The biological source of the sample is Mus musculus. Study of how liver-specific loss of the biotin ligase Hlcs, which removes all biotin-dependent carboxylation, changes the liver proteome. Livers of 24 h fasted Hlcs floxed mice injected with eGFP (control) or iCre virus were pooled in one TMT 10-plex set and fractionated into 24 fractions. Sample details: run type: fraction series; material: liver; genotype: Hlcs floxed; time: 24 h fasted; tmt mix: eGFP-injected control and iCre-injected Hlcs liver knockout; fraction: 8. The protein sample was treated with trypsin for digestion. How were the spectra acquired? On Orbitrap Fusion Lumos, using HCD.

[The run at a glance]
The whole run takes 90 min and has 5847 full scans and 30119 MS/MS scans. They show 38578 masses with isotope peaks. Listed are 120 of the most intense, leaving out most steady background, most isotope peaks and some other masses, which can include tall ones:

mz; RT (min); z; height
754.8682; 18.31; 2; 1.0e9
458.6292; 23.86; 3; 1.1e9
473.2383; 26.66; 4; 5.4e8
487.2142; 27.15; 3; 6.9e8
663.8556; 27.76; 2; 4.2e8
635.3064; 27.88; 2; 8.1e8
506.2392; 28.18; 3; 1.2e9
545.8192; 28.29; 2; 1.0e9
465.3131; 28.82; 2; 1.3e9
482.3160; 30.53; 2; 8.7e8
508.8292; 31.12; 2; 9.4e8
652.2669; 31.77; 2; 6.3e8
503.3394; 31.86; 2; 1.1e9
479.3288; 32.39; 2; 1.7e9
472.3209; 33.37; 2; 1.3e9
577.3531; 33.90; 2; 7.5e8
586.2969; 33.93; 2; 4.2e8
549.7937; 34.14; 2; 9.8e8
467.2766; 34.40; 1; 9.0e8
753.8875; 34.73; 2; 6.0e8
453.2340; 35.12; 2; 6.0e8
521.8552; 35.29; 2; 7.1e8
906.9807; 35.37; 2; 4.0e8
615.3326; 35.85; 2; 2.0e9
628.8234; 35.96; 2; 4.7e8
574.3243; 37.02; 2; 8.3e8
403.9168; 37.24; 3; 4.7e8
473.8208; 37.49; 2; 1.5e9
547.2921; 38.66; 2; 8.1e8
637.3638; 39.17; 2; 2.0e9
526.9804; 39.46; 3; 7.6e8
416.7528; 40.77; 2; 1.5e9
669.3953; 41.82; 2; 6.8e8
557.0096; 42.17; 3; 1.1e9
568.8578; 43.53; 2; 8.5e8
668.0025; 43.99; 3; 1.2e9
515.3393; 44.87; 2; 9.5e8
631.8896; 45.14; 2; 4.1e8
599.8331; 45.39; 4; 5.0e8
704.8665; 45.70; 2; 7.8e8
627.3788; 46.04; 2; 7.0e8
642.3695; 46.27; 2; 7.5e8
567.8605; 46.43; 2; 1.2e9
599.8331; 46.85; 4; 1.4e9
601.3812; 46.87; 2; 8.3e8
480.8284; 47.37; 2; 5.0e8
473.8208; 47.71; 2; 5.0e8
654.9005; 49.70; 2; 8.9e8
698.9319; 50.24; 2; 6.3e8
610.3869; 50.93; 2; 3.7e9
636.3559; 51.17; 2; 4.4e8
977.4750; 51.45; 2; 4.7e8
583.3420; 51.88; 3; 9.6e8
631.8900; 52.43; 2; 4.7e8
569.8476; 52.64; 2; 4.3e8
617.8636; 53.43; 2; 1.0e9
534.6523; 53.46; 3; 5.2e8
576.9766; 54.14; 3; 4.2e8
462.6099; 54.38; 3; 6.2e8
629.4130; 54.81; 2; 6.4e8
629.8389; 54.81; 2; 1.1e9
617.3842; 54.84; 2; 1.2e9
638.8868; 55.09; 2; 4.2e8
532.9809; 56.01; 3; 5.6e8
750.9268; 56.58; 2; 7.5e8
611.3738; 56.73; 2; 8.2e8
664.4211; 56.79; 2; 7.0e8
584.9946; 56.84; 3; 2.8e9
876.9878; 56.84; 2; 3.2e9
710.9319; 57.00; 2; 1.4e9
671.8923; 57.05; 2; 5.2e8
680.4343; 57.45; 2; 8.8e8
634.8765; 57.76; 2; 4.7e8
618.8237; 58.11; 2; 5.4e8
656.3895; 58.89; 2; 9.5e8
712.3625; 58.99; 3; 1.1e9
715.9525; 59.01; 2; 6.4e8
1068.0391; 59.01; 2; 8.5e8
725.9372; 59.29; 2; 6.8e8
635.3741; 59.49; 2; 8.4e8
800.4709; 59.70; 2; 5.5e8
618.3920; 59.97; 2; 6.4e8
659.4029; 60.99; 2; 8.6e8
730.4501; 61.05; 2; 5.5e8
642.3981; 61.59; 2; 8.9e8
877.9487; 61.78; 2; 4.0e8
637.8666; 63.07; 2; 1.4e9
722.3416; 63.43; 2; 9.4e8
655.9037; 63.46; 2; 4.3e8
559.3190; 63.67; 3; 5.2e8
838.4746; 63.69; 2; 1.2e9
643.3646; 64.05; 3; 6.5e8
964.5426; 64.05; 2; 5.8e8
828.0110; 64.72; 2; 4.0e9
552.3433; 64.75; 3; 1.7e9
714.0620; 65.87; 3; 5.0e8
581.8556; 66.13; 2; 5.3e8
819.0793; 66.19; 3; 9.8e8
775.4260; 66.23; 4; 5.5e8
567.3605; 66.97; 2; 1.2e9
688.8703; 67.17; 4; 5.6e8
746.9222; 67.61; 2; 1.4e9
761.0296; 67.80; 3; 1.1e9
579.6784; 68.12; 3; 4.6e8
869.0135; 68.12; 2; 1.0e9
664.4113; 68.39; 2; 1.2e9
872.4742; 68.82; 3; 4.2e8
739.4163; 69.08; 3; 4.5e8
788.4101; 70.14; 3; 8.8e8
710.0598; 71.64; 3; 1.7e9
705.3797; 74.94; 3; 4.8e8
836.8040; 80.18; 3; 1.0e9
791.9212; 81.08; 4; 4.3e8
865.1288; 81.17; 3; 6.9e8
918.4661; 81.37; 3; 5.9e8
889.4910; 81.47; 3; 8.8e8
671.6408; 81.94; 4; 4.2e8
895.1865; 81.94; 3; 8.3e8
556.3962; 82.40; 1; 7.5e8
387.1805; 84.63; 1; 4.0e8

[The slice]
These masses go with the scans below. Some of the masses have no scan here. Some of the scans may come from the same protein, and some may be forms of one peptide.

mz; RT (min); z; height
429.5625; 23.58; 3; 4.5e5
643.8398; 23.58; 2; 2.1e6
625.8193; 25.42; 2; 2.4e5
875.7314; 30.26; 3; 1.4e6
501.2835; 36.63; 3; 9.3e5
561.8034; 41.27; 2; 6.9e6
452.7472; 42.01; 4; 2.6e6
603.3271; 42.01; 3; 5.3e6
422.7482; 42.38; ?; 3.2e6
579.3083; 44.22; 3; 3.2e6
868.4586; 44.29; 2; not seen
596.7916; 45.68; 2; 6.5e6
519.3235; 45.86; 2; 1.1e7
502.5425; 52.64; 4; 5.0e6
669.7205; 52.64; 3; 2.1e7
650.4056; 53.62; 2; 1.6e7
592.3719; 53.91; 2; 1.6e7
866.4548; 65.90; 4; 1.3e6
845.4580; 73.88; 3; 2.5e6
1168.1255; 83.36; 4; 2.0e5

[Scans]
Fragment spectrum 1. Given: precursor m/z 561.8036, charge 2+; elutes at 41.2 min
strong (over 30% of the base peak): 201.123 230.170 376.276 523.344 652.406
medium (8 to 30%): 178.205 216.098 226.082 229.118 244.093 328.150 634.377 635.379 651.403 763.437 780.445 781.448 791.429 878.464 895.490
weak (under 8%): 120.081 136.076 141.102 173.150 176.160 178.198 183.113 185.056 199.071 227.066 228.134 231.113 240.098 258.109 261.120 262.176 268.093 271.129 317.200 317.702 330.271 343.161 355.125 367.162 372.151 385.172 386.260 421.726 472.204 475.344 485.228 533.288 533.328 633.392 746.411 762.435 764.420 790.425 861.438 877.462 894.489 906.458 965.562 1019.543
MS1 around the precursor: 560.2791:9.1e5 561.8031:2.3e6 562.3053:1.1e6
Best hit: DLNEQFK(tmt) (secure)
Explained peaks:
- 376.276: y1
- 523.344: y2
- 651.403: y3
- 780.445: y4
- 894.489: y5
- 229.118: b2
- 343.161: b3
- 472.204: b4
- 633.392: y3-H2O
- 634.377: y3-NH3
- 762.435: y4-H2O
- 877.462: y5-NH3
- 201.123: a2
- 216.098: int NE-CO
- 226.082: int NE-H2O
- 228.134: int LN
- 240.098: int EQ-H2O
- 244.093: int NE
- 258.109: int EQ
- 372.151: int NEQ
- 120.081: imm F
- 230.170: cleaved tag

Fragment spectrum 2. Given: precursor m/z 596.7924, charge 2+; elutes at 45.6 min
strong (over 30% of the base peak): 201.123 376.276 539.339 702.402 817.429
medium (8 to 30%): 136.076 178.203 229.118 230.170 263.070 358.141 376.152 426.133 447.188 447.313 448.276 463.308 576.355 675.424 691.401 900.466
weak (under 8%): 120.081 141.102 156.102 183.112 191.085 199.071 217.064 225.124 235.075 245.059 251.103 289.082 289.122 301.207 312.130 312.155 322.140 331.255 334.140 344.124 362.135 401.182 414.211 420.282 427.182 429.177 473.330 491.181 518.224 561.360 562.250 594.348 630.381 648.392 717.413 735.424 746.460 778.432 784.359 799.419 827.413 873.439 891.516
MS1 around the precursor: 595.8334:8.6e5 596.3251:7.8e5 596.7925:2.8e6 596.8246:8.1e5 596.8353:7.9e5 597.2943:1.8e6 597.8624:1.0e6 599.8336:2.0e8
Best hit: DIM(ox)DYYK(tmt) (secure)
Explained peaks:
- 376.276: y1
- 539.339: y2
- 702.402: y3
- 817.429: y4
- 229.118: b2
- 376.152: b3
- 491.181: b4
- 799.419: y4-H2O
- 900.466: y5-CH4SO
- 312.155: b3-CH4SO
- 358.141: b3-H2O
- 427.182: b4-CH4SO
- 201.123: a2
- 235.075: int M(ox)D-CO
- 263.070: int M(ox)D
- 426.133: int M(ox)DY
- 136.076: imm Y
- 230.170: cleaved tag

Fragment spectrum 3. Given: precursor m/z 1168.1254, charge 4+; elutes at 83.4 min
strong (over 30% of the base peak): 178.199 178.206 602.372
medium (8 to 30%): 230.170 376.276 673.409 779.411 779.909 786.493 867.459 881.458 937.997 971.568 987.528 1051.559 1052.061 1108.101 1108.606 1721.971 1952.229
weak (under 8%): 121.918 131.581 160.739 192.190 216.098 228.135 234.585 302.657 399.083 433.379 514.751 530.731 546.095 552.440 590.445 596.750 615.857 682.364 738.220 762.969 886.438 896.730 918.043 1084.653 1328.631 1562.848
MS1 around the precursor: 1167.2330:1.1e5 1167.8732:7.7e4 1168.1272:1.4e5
Best hit: (tmt)-YVISLNEDASVHGFIVQLPLDSENSINTEAVINAIAPEK(tmt) selected as M+1 (favoured); alternatively (tmt)-YVISLNEDASVHGFIVQLPLDSEN(deam)SINTEAVINAIAPEK(tmt) (outside chance); alternatively (tmt)-YVISLNEDASVHGFIVQLPLDSENSIN(deam)TEAVINAIAPEK(tmt) (outside chance)
The extra dalton could be deamidation or an isotope peak.
Explained peaks for the first candidate:
- 376.276: y1
- 602.372: y3
- 673.409: y4
- 786.493: y5
- 971.568: y7
- 1084.653: y8
- 779.411: b12++
- 881.458: b14++
- 937.997: b15++
- 987.528: b16++
- 1051.559: b17++
- 1108.101: b18++
- 230.170: cleaved tag
- 779.909: b12++ 13C
- 1052.061: b17++ 13C
- 1108.606: b18++ 13C

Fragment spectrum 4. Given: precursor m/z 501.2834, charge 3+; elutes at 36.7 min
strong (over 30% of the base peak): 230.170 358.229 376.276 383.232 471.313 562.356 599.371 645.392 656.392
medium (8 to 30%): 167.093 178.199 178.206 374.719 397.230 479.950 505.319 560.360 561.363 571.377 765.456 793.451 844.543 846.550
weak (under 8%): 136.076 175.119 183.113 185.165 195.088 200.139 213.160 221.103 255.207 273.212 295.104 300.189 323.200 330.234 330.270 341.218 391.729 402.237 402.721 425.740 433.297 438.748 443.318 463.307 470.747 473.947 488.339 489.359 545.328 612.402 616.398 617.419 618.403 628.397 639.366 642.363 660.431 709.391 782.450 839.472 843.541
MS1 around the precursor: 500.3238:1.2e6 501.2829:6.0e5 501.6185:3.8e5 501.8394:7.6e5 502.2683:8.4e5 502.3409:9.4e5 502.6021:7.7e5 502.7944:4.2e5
Best hit: (tmt)-QLQGHM(ox)WK(tmt) (secure)
Explained peaks:
- 376.276: y1
- 562.356: y2
- 709.391: y3
- 358.229: b1
- 471.313: b2
- 599.371: b3
- 656.392: b4
- 793.451: b5
- 397.230: b5++
- 470.747: b6++
- 545.328: y2-NH3
- 645.392: y3-CH4SO
- 782.450: y4-CH4SO
- 839.472: y5-CH4SO
- 639.366: b4-NH3
- 330.234: a1
- 443.318: a2
- 571.377: a3
- 628.397: a4
- 765.456: a5
- 479.950: precursor-CH4SO+++
- 167.093: int GH-CO
- 195.088: int GH
- 230.170: cleaved tag

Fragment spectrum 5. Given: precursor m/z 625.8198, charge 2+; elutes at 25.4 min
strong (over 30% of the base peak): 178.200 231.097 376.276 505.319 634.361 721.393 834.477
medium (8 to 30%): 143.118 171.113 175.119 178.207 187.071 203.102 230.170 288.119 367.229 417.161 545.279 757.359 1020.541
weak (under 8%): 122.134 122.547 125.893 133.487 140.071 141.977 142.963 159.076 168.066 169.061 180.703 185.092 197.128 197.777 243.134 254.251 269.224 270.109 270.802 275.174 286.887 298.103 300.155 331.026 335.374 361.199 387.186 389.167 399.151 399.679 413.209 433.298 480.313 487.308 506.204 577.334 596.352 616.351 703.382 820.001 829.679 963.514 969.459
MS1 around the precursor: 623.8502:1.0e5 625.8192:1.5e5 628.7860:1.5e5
Best hit: TEGELSEEK(tmt) (secure)
Explained peaks:
- 376.276: y1
- 505.319: y2
- 634.361: y3
- 721.393: y4
- 361.199: y4++
- 834.477: y5
- 963.514: y6
- 1020.541: y7
- 231.097: b2
- 288.119: b3
- 417.161: b4
- 487.308: y2-H2O
- 616.351: y3-H2O
- 703.382: y4-H2O
- 270.109: b3-H2O
- 399.151: b4-H2O
- 203.102: a2
- 389.167: a4
- 159.076: int EG-CO
- 169.061: int EG-H2O
- 187.071: int EG
- 243.134: int EL
- 300.155: int GEL
- 387.186: int GELS
- 230.170: cleaved tag

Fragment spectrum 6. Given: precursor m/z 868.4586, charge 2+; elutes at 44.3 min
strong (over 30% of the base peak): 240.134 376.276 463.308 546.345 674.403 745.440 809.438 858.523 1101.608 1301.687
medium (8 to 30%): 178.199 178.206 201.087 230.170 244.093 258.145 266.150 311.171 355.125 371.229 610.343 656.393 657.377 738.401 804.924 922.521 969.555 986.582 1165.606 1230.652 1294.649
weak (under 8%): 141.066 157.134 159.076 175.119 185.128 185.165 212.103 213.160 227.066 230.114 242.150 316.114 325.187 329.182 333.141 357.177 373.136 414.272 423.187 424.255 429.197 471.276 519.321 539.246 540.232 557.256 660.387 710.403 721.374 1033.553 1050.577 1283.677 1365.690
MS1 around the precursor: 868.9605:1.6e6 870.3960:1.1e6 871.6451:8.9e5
Best hit: GTVLAEDQLAQM(ox)SK(tmt) (secure)
Explained peaks:
- 376.276: y1
- 463.308: y2
- 610.343: y3
- 738.401: y4
- 809.438: y5
- 922.521: y6
- 1050.577: y7
- 1165.606: y8
- 1294.649: y9
- 1365.690: y10
- 159.076: b2
- 258.145: b3
- 371.229: b4
- 546.345: y3-CH4SO
- 674.403: y4-CH4SO
- 721.374: y4-NH3
- 745.440: y5-CH4SO
- 858.523: y6-CH4SO
- 986.582: y7-CH4SO
- 1033.553: y7-NH3
- 1101.608: y8-CH4SO
- 1230.652: y9-CH4SO
- 1301.687: y10-CH4SO
- 141.066: b2-H2O
- 240.134: b3-H2O
- 424.255: b5-H2O
- 316.114: int AED
- 355.125: int EDQ-H2O
- 357.177: int DQL
- 373.136: int EDQ
- 429.197: int LAED
- 230.170: cleaved tag

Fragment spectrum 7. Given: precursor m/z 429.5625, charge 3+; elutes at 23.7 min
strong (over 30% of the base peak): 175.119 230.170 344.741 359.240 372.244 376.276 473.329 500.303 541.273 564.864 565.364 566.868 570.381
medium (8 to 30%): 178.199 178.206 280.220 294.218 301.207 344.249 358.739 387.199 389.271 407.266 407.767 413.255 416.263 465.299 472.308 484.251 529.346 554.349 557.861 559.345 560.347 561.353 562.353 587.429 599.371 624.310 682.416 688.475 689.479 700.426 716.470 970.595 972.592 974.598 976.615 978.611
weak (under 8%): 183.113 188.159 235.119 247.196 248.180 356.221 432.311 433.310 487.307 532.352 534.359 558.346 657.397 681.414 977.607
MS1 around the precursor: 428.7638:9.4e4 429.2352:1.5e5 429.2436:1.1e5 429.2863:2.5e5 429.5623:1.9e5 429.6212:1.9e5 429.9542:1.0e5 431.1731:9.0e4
Best hit: (tmt)-AAQVM(ox)GPPDR (secure)
Explained peaks:
- 175.119: y1
- 387.199: y3
- 484.251: y4
- 541.273: y5
- 301.207: b1
- 372.244: b2
- 500.303: b3
- 599.371: b4
- 624.310: y6-CH4SO
- 344.249: a2
- 472.308: a3
- 230.170: cleaved tag

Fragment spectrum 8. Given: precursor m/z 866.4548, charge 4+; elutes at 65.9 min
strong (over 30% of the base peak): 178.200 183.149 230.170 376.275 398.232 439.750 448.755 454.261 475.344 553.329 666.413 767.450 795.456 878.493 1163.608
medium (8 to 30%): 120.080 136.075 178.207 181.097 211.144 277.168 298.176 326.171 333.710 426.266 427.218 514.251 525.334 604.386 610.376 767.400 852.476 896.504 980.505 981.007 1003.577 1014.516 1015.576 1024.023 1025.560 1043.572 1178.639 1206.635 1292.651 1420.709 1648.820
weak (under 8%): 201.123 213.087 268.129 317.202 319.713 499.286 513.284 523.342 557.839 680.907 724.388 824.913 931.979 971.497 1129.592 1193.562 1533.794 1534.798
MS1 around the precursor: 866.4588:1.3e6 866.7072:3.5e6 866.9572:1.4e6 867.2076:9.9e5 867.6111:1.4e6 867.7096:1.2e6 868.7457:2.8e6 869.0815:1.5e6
Best hit: (tmt)-SHVLETFYPISPTIDLQEC(cam)HVYEVK(tmt) (secure)
Explained peaks:
- 376.275: y1
- 475.344: y2
- 604.386: y3
- 767.450: y4
- 1003.577: y6
- 1163.608: y7
- 1292.651: y8
- 1420.709: y9
- 1533.794: y10
- 767.400: y10++
- 1648.820: y11
- 824.913: y11++
- 931.979: y13++
- 980.505: y14++
- 1024.023: y15++
- 317.202: b1
- 454.261: b2
- 553.329: b3
- 277.168: b3++
- 666.413: b4
- 333.710: b4++
- 795.456: b5
- 398.232: b5++
- 896.504: b6
- 448.755: b6++
- 1043.572: b7
- 1206.635: b8
- 971.497: y14-H2O++
- 878.493: b6-H2O
- 439.750: b6-H2O++
- 1025.560: b7-H2O
- 513.284: b7-H2O++
- 426.266: a2
- 525.334: a3
- 1015.576: a7
- 1178.639: a8
- 183.149: int PI-CO
- 201.123: int IS
- 211.144: int PI
- 298.176: int PIS
- 427.218: int PTID
- 120.080: imm F
- 136.075: imm Y
- 230.170: cleaved tag
- 981.007: y14++ 13C
- 1534.798: y10 13C

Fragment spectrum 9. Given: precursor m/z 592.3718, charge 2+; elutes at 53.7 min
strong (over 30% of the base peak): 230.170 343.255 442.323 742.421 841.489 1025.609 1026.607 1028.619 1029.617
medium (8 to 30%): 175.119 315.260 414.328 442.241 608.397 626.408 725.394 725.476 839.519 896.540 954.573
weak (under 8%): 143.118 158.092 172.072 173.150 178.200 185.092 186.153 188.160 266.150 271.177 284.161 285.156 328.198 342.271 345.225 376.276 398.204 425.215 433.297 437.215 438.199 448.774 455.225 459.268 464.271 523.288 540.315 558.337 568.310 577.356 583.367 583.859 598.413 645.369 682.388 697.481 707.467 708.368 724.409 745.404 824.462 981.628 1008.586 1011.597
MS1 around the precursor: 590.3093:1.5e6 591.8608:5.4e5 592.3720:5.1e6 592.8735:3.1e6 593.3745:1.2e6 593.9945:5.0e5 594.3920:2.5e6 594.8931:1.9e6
Best hit: (tmt)-LVPSVNGIR (secure)
Explained peaks:
- 175.119: y1
- 345.225: y3
- 459.268: y4
- 558.337: y5
- 645.369: y6
- 742.421: y7
- 841.489: y8
- 343.255: b1
- 442.323: b2
- 626.408: b4
- 725.476: b5
- 839.519: b6
- 896.540: b7
- 158.092: y1-NH3
- 271.177: y2-NH3
- 328.198: y3-NH3
- 442.241: y4-NH3
- 724.409: y7-H2O
- 725.394: y7-NH3
- 824.462: y8-NH3
- 608.397: b4-H2O
- 707.467: b5-H2O
- 315.260: a1
- 414.328: a2
- 598.413: a4
- 697.481: a5
- 583.367: precursor-H2O++
- 583.859: precursor-NH3++
- 172.072: int NG
- 185.092: int PS
- 266.150: int VPS-H2O
- 284.161: int VPS
- 285.156: int NGI
- 398.204: int PSVN
- 455.225: int PSVNG
- 568.310: int PSVNGI
- 230.170: cleaved tag

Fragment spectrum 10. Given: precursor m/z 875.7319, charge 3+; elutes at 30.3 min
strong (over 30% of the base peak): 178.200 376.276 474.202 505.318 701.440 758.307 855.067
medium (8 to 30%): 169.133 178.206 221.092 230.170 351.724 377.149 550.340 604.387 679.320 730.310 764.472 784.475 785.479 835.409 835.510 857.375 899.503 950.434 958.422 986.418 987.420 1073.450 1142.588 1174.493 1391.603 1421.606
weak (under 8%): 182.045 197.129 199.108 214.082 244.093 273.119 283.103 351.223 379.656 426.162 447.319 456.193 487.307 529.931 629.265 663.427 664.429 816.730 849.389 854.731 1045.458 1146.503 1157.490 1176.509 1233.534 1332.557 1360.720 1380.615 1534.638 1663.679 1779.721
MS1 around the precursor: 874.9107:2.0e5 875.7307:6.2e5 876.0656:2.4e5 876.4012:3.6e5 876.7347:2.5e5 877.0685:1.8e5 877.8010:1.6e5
Best hit: DRNENEVESTSSANEDM(ox)PVEK(tmt) (secure)
Explained peaks:
- 376.276: y1
- 505.318: y2
- 604.387: y3
- 701.440: y4
- 351.223: y4++
- 629.265: b5
- 758.307: b6
- 379.656: b6++
- 857.375: b7
- 986.418: b8
- 1073.450: b9
- 1174.493: b10
- 487.307: y2-H2O
- 784.475: y5-CH4SO
- 899.503: y6-CH4SO
- 1142.588: y8-CH4SO
- 730.310: a6
- 958.422: a8
- 1045.458: a9
- 1146.503: a10
- 273.119: int SAN
- 230.170: cleaved tag
- 987.420: b8 13C

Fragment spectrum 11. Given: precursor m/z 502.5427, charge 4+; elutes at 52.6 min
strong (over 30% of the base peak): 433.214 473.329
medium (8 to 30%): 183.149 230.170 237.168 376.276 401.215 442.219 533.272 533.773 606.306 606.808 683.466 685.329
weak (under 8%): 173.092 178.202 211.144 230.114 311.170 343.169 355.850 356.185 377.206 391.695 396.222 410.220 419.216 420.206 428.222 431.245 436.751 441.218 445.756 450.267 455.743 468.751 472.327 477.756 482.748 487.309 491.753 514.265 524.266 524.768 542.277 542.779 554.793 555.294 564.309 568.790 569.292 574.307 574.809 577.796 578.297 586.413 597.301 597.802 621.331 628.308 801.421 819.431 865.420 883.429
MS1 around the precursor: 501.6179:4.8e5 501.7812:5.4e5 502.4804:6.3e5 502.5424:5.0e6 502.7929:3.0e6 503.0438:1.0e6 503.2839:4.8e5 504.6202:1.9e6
Best hit: (tmt)-M(ox)HGGGPTVTAGLPLPK(tmt) (secure)
Explained peaks:
- 376.276: y1
- 473.329: y2
- 237.168: y2++
- 586.413: y3
- 683.466: y4
- 377.206: b1
- 514.265: b2
- 628.308: b4
- 685.329: b5
- 343.169: b5++
- 391.695: b6++
- 883.429: b7
- 442.219: b7++
- 491.753: b8++
- 542.277: b9++
- 577.796: b10++
- 606.306: b11++
- 450.267: b2-CH4SO
- 564.309: b4-CH4SO
- 621.331: b5-CH4SO
- 819.431: b7-CH4SO
- 865.420: b7-H2O
- 433.214: b7-H2O++
- 482.748: b8-H2O++
- 533.272: b9-H2O++
- 568.790: b10-H2O++
- 597.301: b11-H2O++
- 173.092: int TA
- 183.149: int LP-CO
- 211.144: int LP
- 230.114: int TAG
- 230.170: cleaved tag
- 533.773: b9-H2O++ 13C
- 542.779: b9++ 13C
- 597.802: b11-H2O++ 13C
- 606.808: b11++ 13C

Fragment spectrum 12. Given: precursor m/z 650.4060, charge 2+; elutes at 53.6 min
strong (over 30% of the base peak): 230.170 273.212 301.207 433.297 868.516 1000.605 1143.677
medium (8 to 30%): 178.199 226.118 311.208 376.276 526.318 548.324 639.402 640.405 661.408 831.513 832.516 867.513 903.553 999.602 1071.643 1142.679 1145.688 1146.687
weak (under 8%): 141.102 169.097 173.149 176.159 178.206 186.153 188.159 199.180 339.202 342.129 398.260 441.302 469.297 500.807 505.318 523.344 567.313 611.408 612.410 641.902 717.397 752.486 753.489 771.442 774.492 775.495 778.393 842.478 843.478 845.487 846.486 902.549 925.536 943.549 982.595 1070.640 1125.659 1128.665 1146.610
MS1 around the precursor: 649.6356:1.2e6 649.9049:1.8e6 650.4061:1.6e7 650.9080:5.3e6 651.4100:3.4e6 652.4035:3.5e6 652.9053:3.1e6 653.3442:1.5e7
Best hit: (tmt)-APAGILN(deam)GK(tmt) (secure)
Explained peaks:
- 376.276: y1
- 433.297: y2
- 548.324: y3
- 661.408: y4
- 774.492: y5
- 831.513: y6
- 902.549: y7
- 999.602: y8
- 301.207: b1
- 398.260: b2
- 469.297: b3
- 526.318: b4
- 639.402: b5
- 752.486: b6
- 867.513: b7
- 273.212: a1
- 441.302: a3
- 611.408: a5
- 226.118: int PAG
- 339.202: int PAGI
- 567.313: int PAGILN(deam)
- 230.170: cleaved tag

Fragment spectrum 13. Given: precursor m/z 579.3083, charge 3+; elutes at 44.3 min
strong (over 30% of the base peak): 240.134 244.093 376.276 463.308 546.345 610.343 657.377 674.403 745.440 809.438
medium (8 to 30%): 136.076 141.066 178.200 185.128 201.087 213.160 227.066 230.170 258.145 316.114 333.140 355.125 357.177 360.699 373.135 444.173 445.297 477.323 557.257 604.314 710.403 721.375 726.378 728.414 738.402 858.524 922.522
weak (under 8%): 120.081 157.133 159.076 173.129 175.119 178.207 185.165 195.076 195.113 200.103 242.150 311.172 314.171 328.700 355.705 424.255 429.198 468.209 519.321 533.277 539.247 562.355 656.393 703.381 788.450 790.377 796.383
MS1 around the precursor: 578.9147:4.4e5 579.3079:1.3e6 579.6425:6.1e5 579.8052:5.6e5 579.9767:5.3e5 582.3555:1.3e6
The same neutral mass as scan 6, in a different charge state and at about the same time. Recurring here: scan 6's b2, b3, y1, y2, y3, y4, y5 and y6.
Best hit: GTVLAEDQLAQM(ox)SK(tmt) (secure)
Explained peaks:
- 376.276: y1
- 463.308: y2
- 610.343: y3
- 738.402: y4
- 809.438: y5
- 922.522: y6
- 159.076: b2
- 258.145: b3
- 445.297: y2-H2O
- 546.345: y3-CH4SO
- 674.403: y4-CH4SO
- 721.375: y4-NH3
- 360.699: y4-H2O++
- 745.440: y5-CH4SO
- 858.524: y6-CH4SO
- 141.066: b2-H2O
- 240.134: b3-H2O
- 424.255: b5-H2O
- 796.383: b8-H2O
- 157.133: int LA-CO
- 185.128: int LA
- 185.165: int VL-CO
- 200.103: int AQ
- 201.087: int AE
- 213.160: int VL
- 242.150: int QL
- 244.093: int DQ
- 314.171: int LAE
- 316.114: int AED
- 355.125: int EDQ-H2O
- 357.177: int DQL
- 373.135: int EDQ
- 429.198: int LAED
- 444.173: int AEDQ
- 230.170: cleaved tag

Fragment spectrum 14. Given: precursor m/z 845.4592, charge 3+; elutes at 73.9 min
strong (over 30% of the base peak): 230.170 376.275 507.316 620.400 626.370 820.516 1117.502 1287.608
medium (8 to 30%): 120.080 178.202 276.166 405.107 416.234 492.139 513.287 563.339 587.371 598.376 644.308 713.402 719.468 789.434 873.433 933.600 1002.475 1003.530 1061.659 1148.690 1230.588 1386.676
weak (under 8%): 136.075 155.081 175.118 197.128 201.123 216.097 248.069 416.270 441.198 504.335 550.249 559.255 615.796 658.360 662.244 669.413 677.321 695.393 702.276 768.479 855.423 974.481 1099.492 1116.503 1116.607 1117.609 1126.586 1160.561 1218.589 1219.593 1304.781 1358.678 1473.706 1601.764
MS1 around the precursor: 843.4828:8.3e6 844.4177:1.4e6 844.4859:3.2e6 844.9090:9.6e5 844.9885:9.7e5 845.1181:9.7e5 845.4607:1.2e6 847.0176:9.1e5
Best hit: (tmt)-GEPISC(cam)EDLGVSGALTVLMK(tmt) (secure)
Explained peaks:
- 376.275: y1
- 507.316: y2
- 620.400: y3
- 719.468: y4
- 820.516: y5
- 933.600: y6
- 1061.659: y8
- 1148.690: y9
- 1304.781: y11
- 416.234: b2
- 513.287: b3
- 626.370: b4
- 713.402: b5
- 873.433: b6
- 1002.475: b7
- 1117.502: b8
- 1230.588: b9
- 1287.608: b10
- 1386.676: b11
- 1473.706: b12
- 1601.764: b14
- 695.393: b5-H2O
- 855.423: b6-H2O
- 1099.492: b8-H2O
- 598.376: a4
- 974.481: a7
- 1358.678: a11
- 201.123: int IS
- 216.097: int SGA
- 248.069: int SC(cam)
- 405.107: int C(cam)ED
- 492.139: int SC(cam)ED
- 702.276: int PISC(cam)ED
- 230.170: cleaved tag
Apparently also in the isolation window: (tmt)-SVFPEVDIVVPGIC(cam)IANTDTR, charge 3, m/z 844.45; its peaks: y1 175.118, y2 276.166, b2 416.270, b3 563.339, y6 677.321, b5 789.434, b7 1003.530, b8 1116.607

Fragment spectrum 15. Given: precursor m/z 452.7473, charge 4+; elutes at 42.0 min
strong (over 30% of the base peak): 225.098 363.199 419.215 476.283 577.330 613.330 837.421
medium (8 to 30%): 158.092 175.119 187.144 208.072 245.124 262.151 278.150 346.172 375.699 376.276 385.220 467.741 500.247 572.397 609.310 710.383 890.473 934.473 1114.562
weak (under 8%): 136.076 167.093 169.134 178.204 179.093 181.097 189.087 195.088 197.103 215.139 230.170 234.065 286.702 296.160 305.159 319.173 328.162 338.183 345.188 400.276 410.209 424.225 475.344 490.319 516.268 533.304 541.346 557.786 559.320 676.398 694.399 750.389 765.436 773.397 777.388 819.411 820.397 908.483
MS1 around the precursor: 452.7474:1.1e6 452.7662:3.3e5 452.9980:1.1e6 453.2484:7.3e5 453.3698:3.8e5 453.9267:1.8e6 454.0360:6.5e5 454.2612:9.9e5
Best hit: SHLDRIDPPTVTITSR (secure)
Explained peaks:
- 175.119: y1
- 262.151: y2
- 363.199: y3
- 476.283: y4
- 577.330: y5
- 676.398: y6
- 225.098: b2
- 338.183: b3
- 609.310: b5
- 305.159: b5++
- 837.421: b7
- 419.215: b7++
- 934.473: b8
- 467.741: b8++
- 516.268: b9++
- 158.092: y1-NH3
- 245.124: y2-NH3
- 345.188: y3-H2O
- 346.172: y3-NH3
- 559.320: y5-H2O
- 819.411: b7-H2O
- 820.397: b7-NH3
- 410.209: b7-H2O++
- 1114.562: b10-H2O
- 557.786: b10-H2O++
- 197.103: a2
- 187.144: int TI-CO
- 189.087: int TS
- 215.139: int TI
- 278.150: int PPT-H2O
- 296.160: int PPT
- 385.220: int LDR
- 500.247: int DRID

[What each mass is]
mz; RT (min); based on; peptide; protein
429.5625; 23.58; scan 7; (tmt)-AAQVM(ox)GPPDR; a variant or close relative of Fubp1
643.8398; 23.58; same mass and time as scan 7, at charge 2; (tmt)-AAQVM(ox)GPPDR; a variant or close relative of Fubp1
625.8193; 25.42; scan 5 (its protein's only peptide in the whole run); TEGELSEEK(tmt); Mical3 (rests on one peptide)
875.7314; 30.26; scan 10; DRNENEVESTSSANEDM(ox)PVEK(tmt); Rxra
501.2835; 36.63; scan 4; (tmt)-QLQGHM(ox)WK(tmt); Enoph1
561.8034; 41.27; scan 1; DLNEQFK(tmt); Cul1
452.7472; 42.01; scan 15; SHLDRIDPPTVTITSR; Azgp1
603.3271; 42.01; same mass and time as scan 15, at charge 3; SHLDRIDPPTVTITSR; Azgp1
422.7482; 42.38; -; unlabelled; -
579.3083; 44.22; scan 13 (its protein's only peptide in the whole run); GTVLAEDQLAQM(ox)SK(tmt); Snf8 (rests on one peptide)
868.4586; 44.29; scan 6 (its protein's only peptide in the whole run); GTVLAEDQLAQM(ox)SK(tmt); Snf8 (rests on one peptide)
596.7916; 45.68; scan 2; DIM(ox)DYYK(tmt); Azgp1
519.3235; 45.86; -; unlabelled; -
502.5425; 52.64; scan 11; (tmt)-M(ox)HGGGPTVTAGLPLPK(tmt); Mthfd1
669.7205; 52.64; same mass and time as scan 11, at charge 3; (tmt)-M(ox)HGGGPTVTAGLPLPK(tmt); Mthfd1
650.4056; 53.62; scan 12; (tmt)-APAGILN(deam)GK(tmt); Mthfd1
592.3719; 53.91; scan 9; (tmt)-LVPSVNGIR; Mthfd1
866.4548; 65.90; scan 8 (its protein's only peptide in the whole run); (tmt)-SHVLETFYPISPTIDLQEC(cam)HVYEVK(tmt); Mrpl37 (rests on one peptide)
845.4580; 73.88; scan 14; (tmt)-GEPISC(cam)EDLGVSGALTVLMK(tmt); Mthfd1
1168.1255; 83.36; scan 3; (tmt)-YVISLNEDASVHGFIVQLPLDSENSINTEAVINAIAPEK(tmt) selected as M+1 (uncertain); Mthfd1

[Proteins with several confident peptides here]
- Scans 2 and 15: 2 peptides of Zinc-alpha-2-glycoprotein (Azgp1, Q64726). These scans cover residues 98-104 and 194-209 of its 307 residues.
- Scans 3, 9, 11, 12 and 14: 5 peptides of C-1-tetrahydrofolate synthase, cytoplasmic (Mthfd1, Q922D8). These scans cover residues 2-10, 84-122, 479-487, 597-616 and 706-721 of its 935 residues.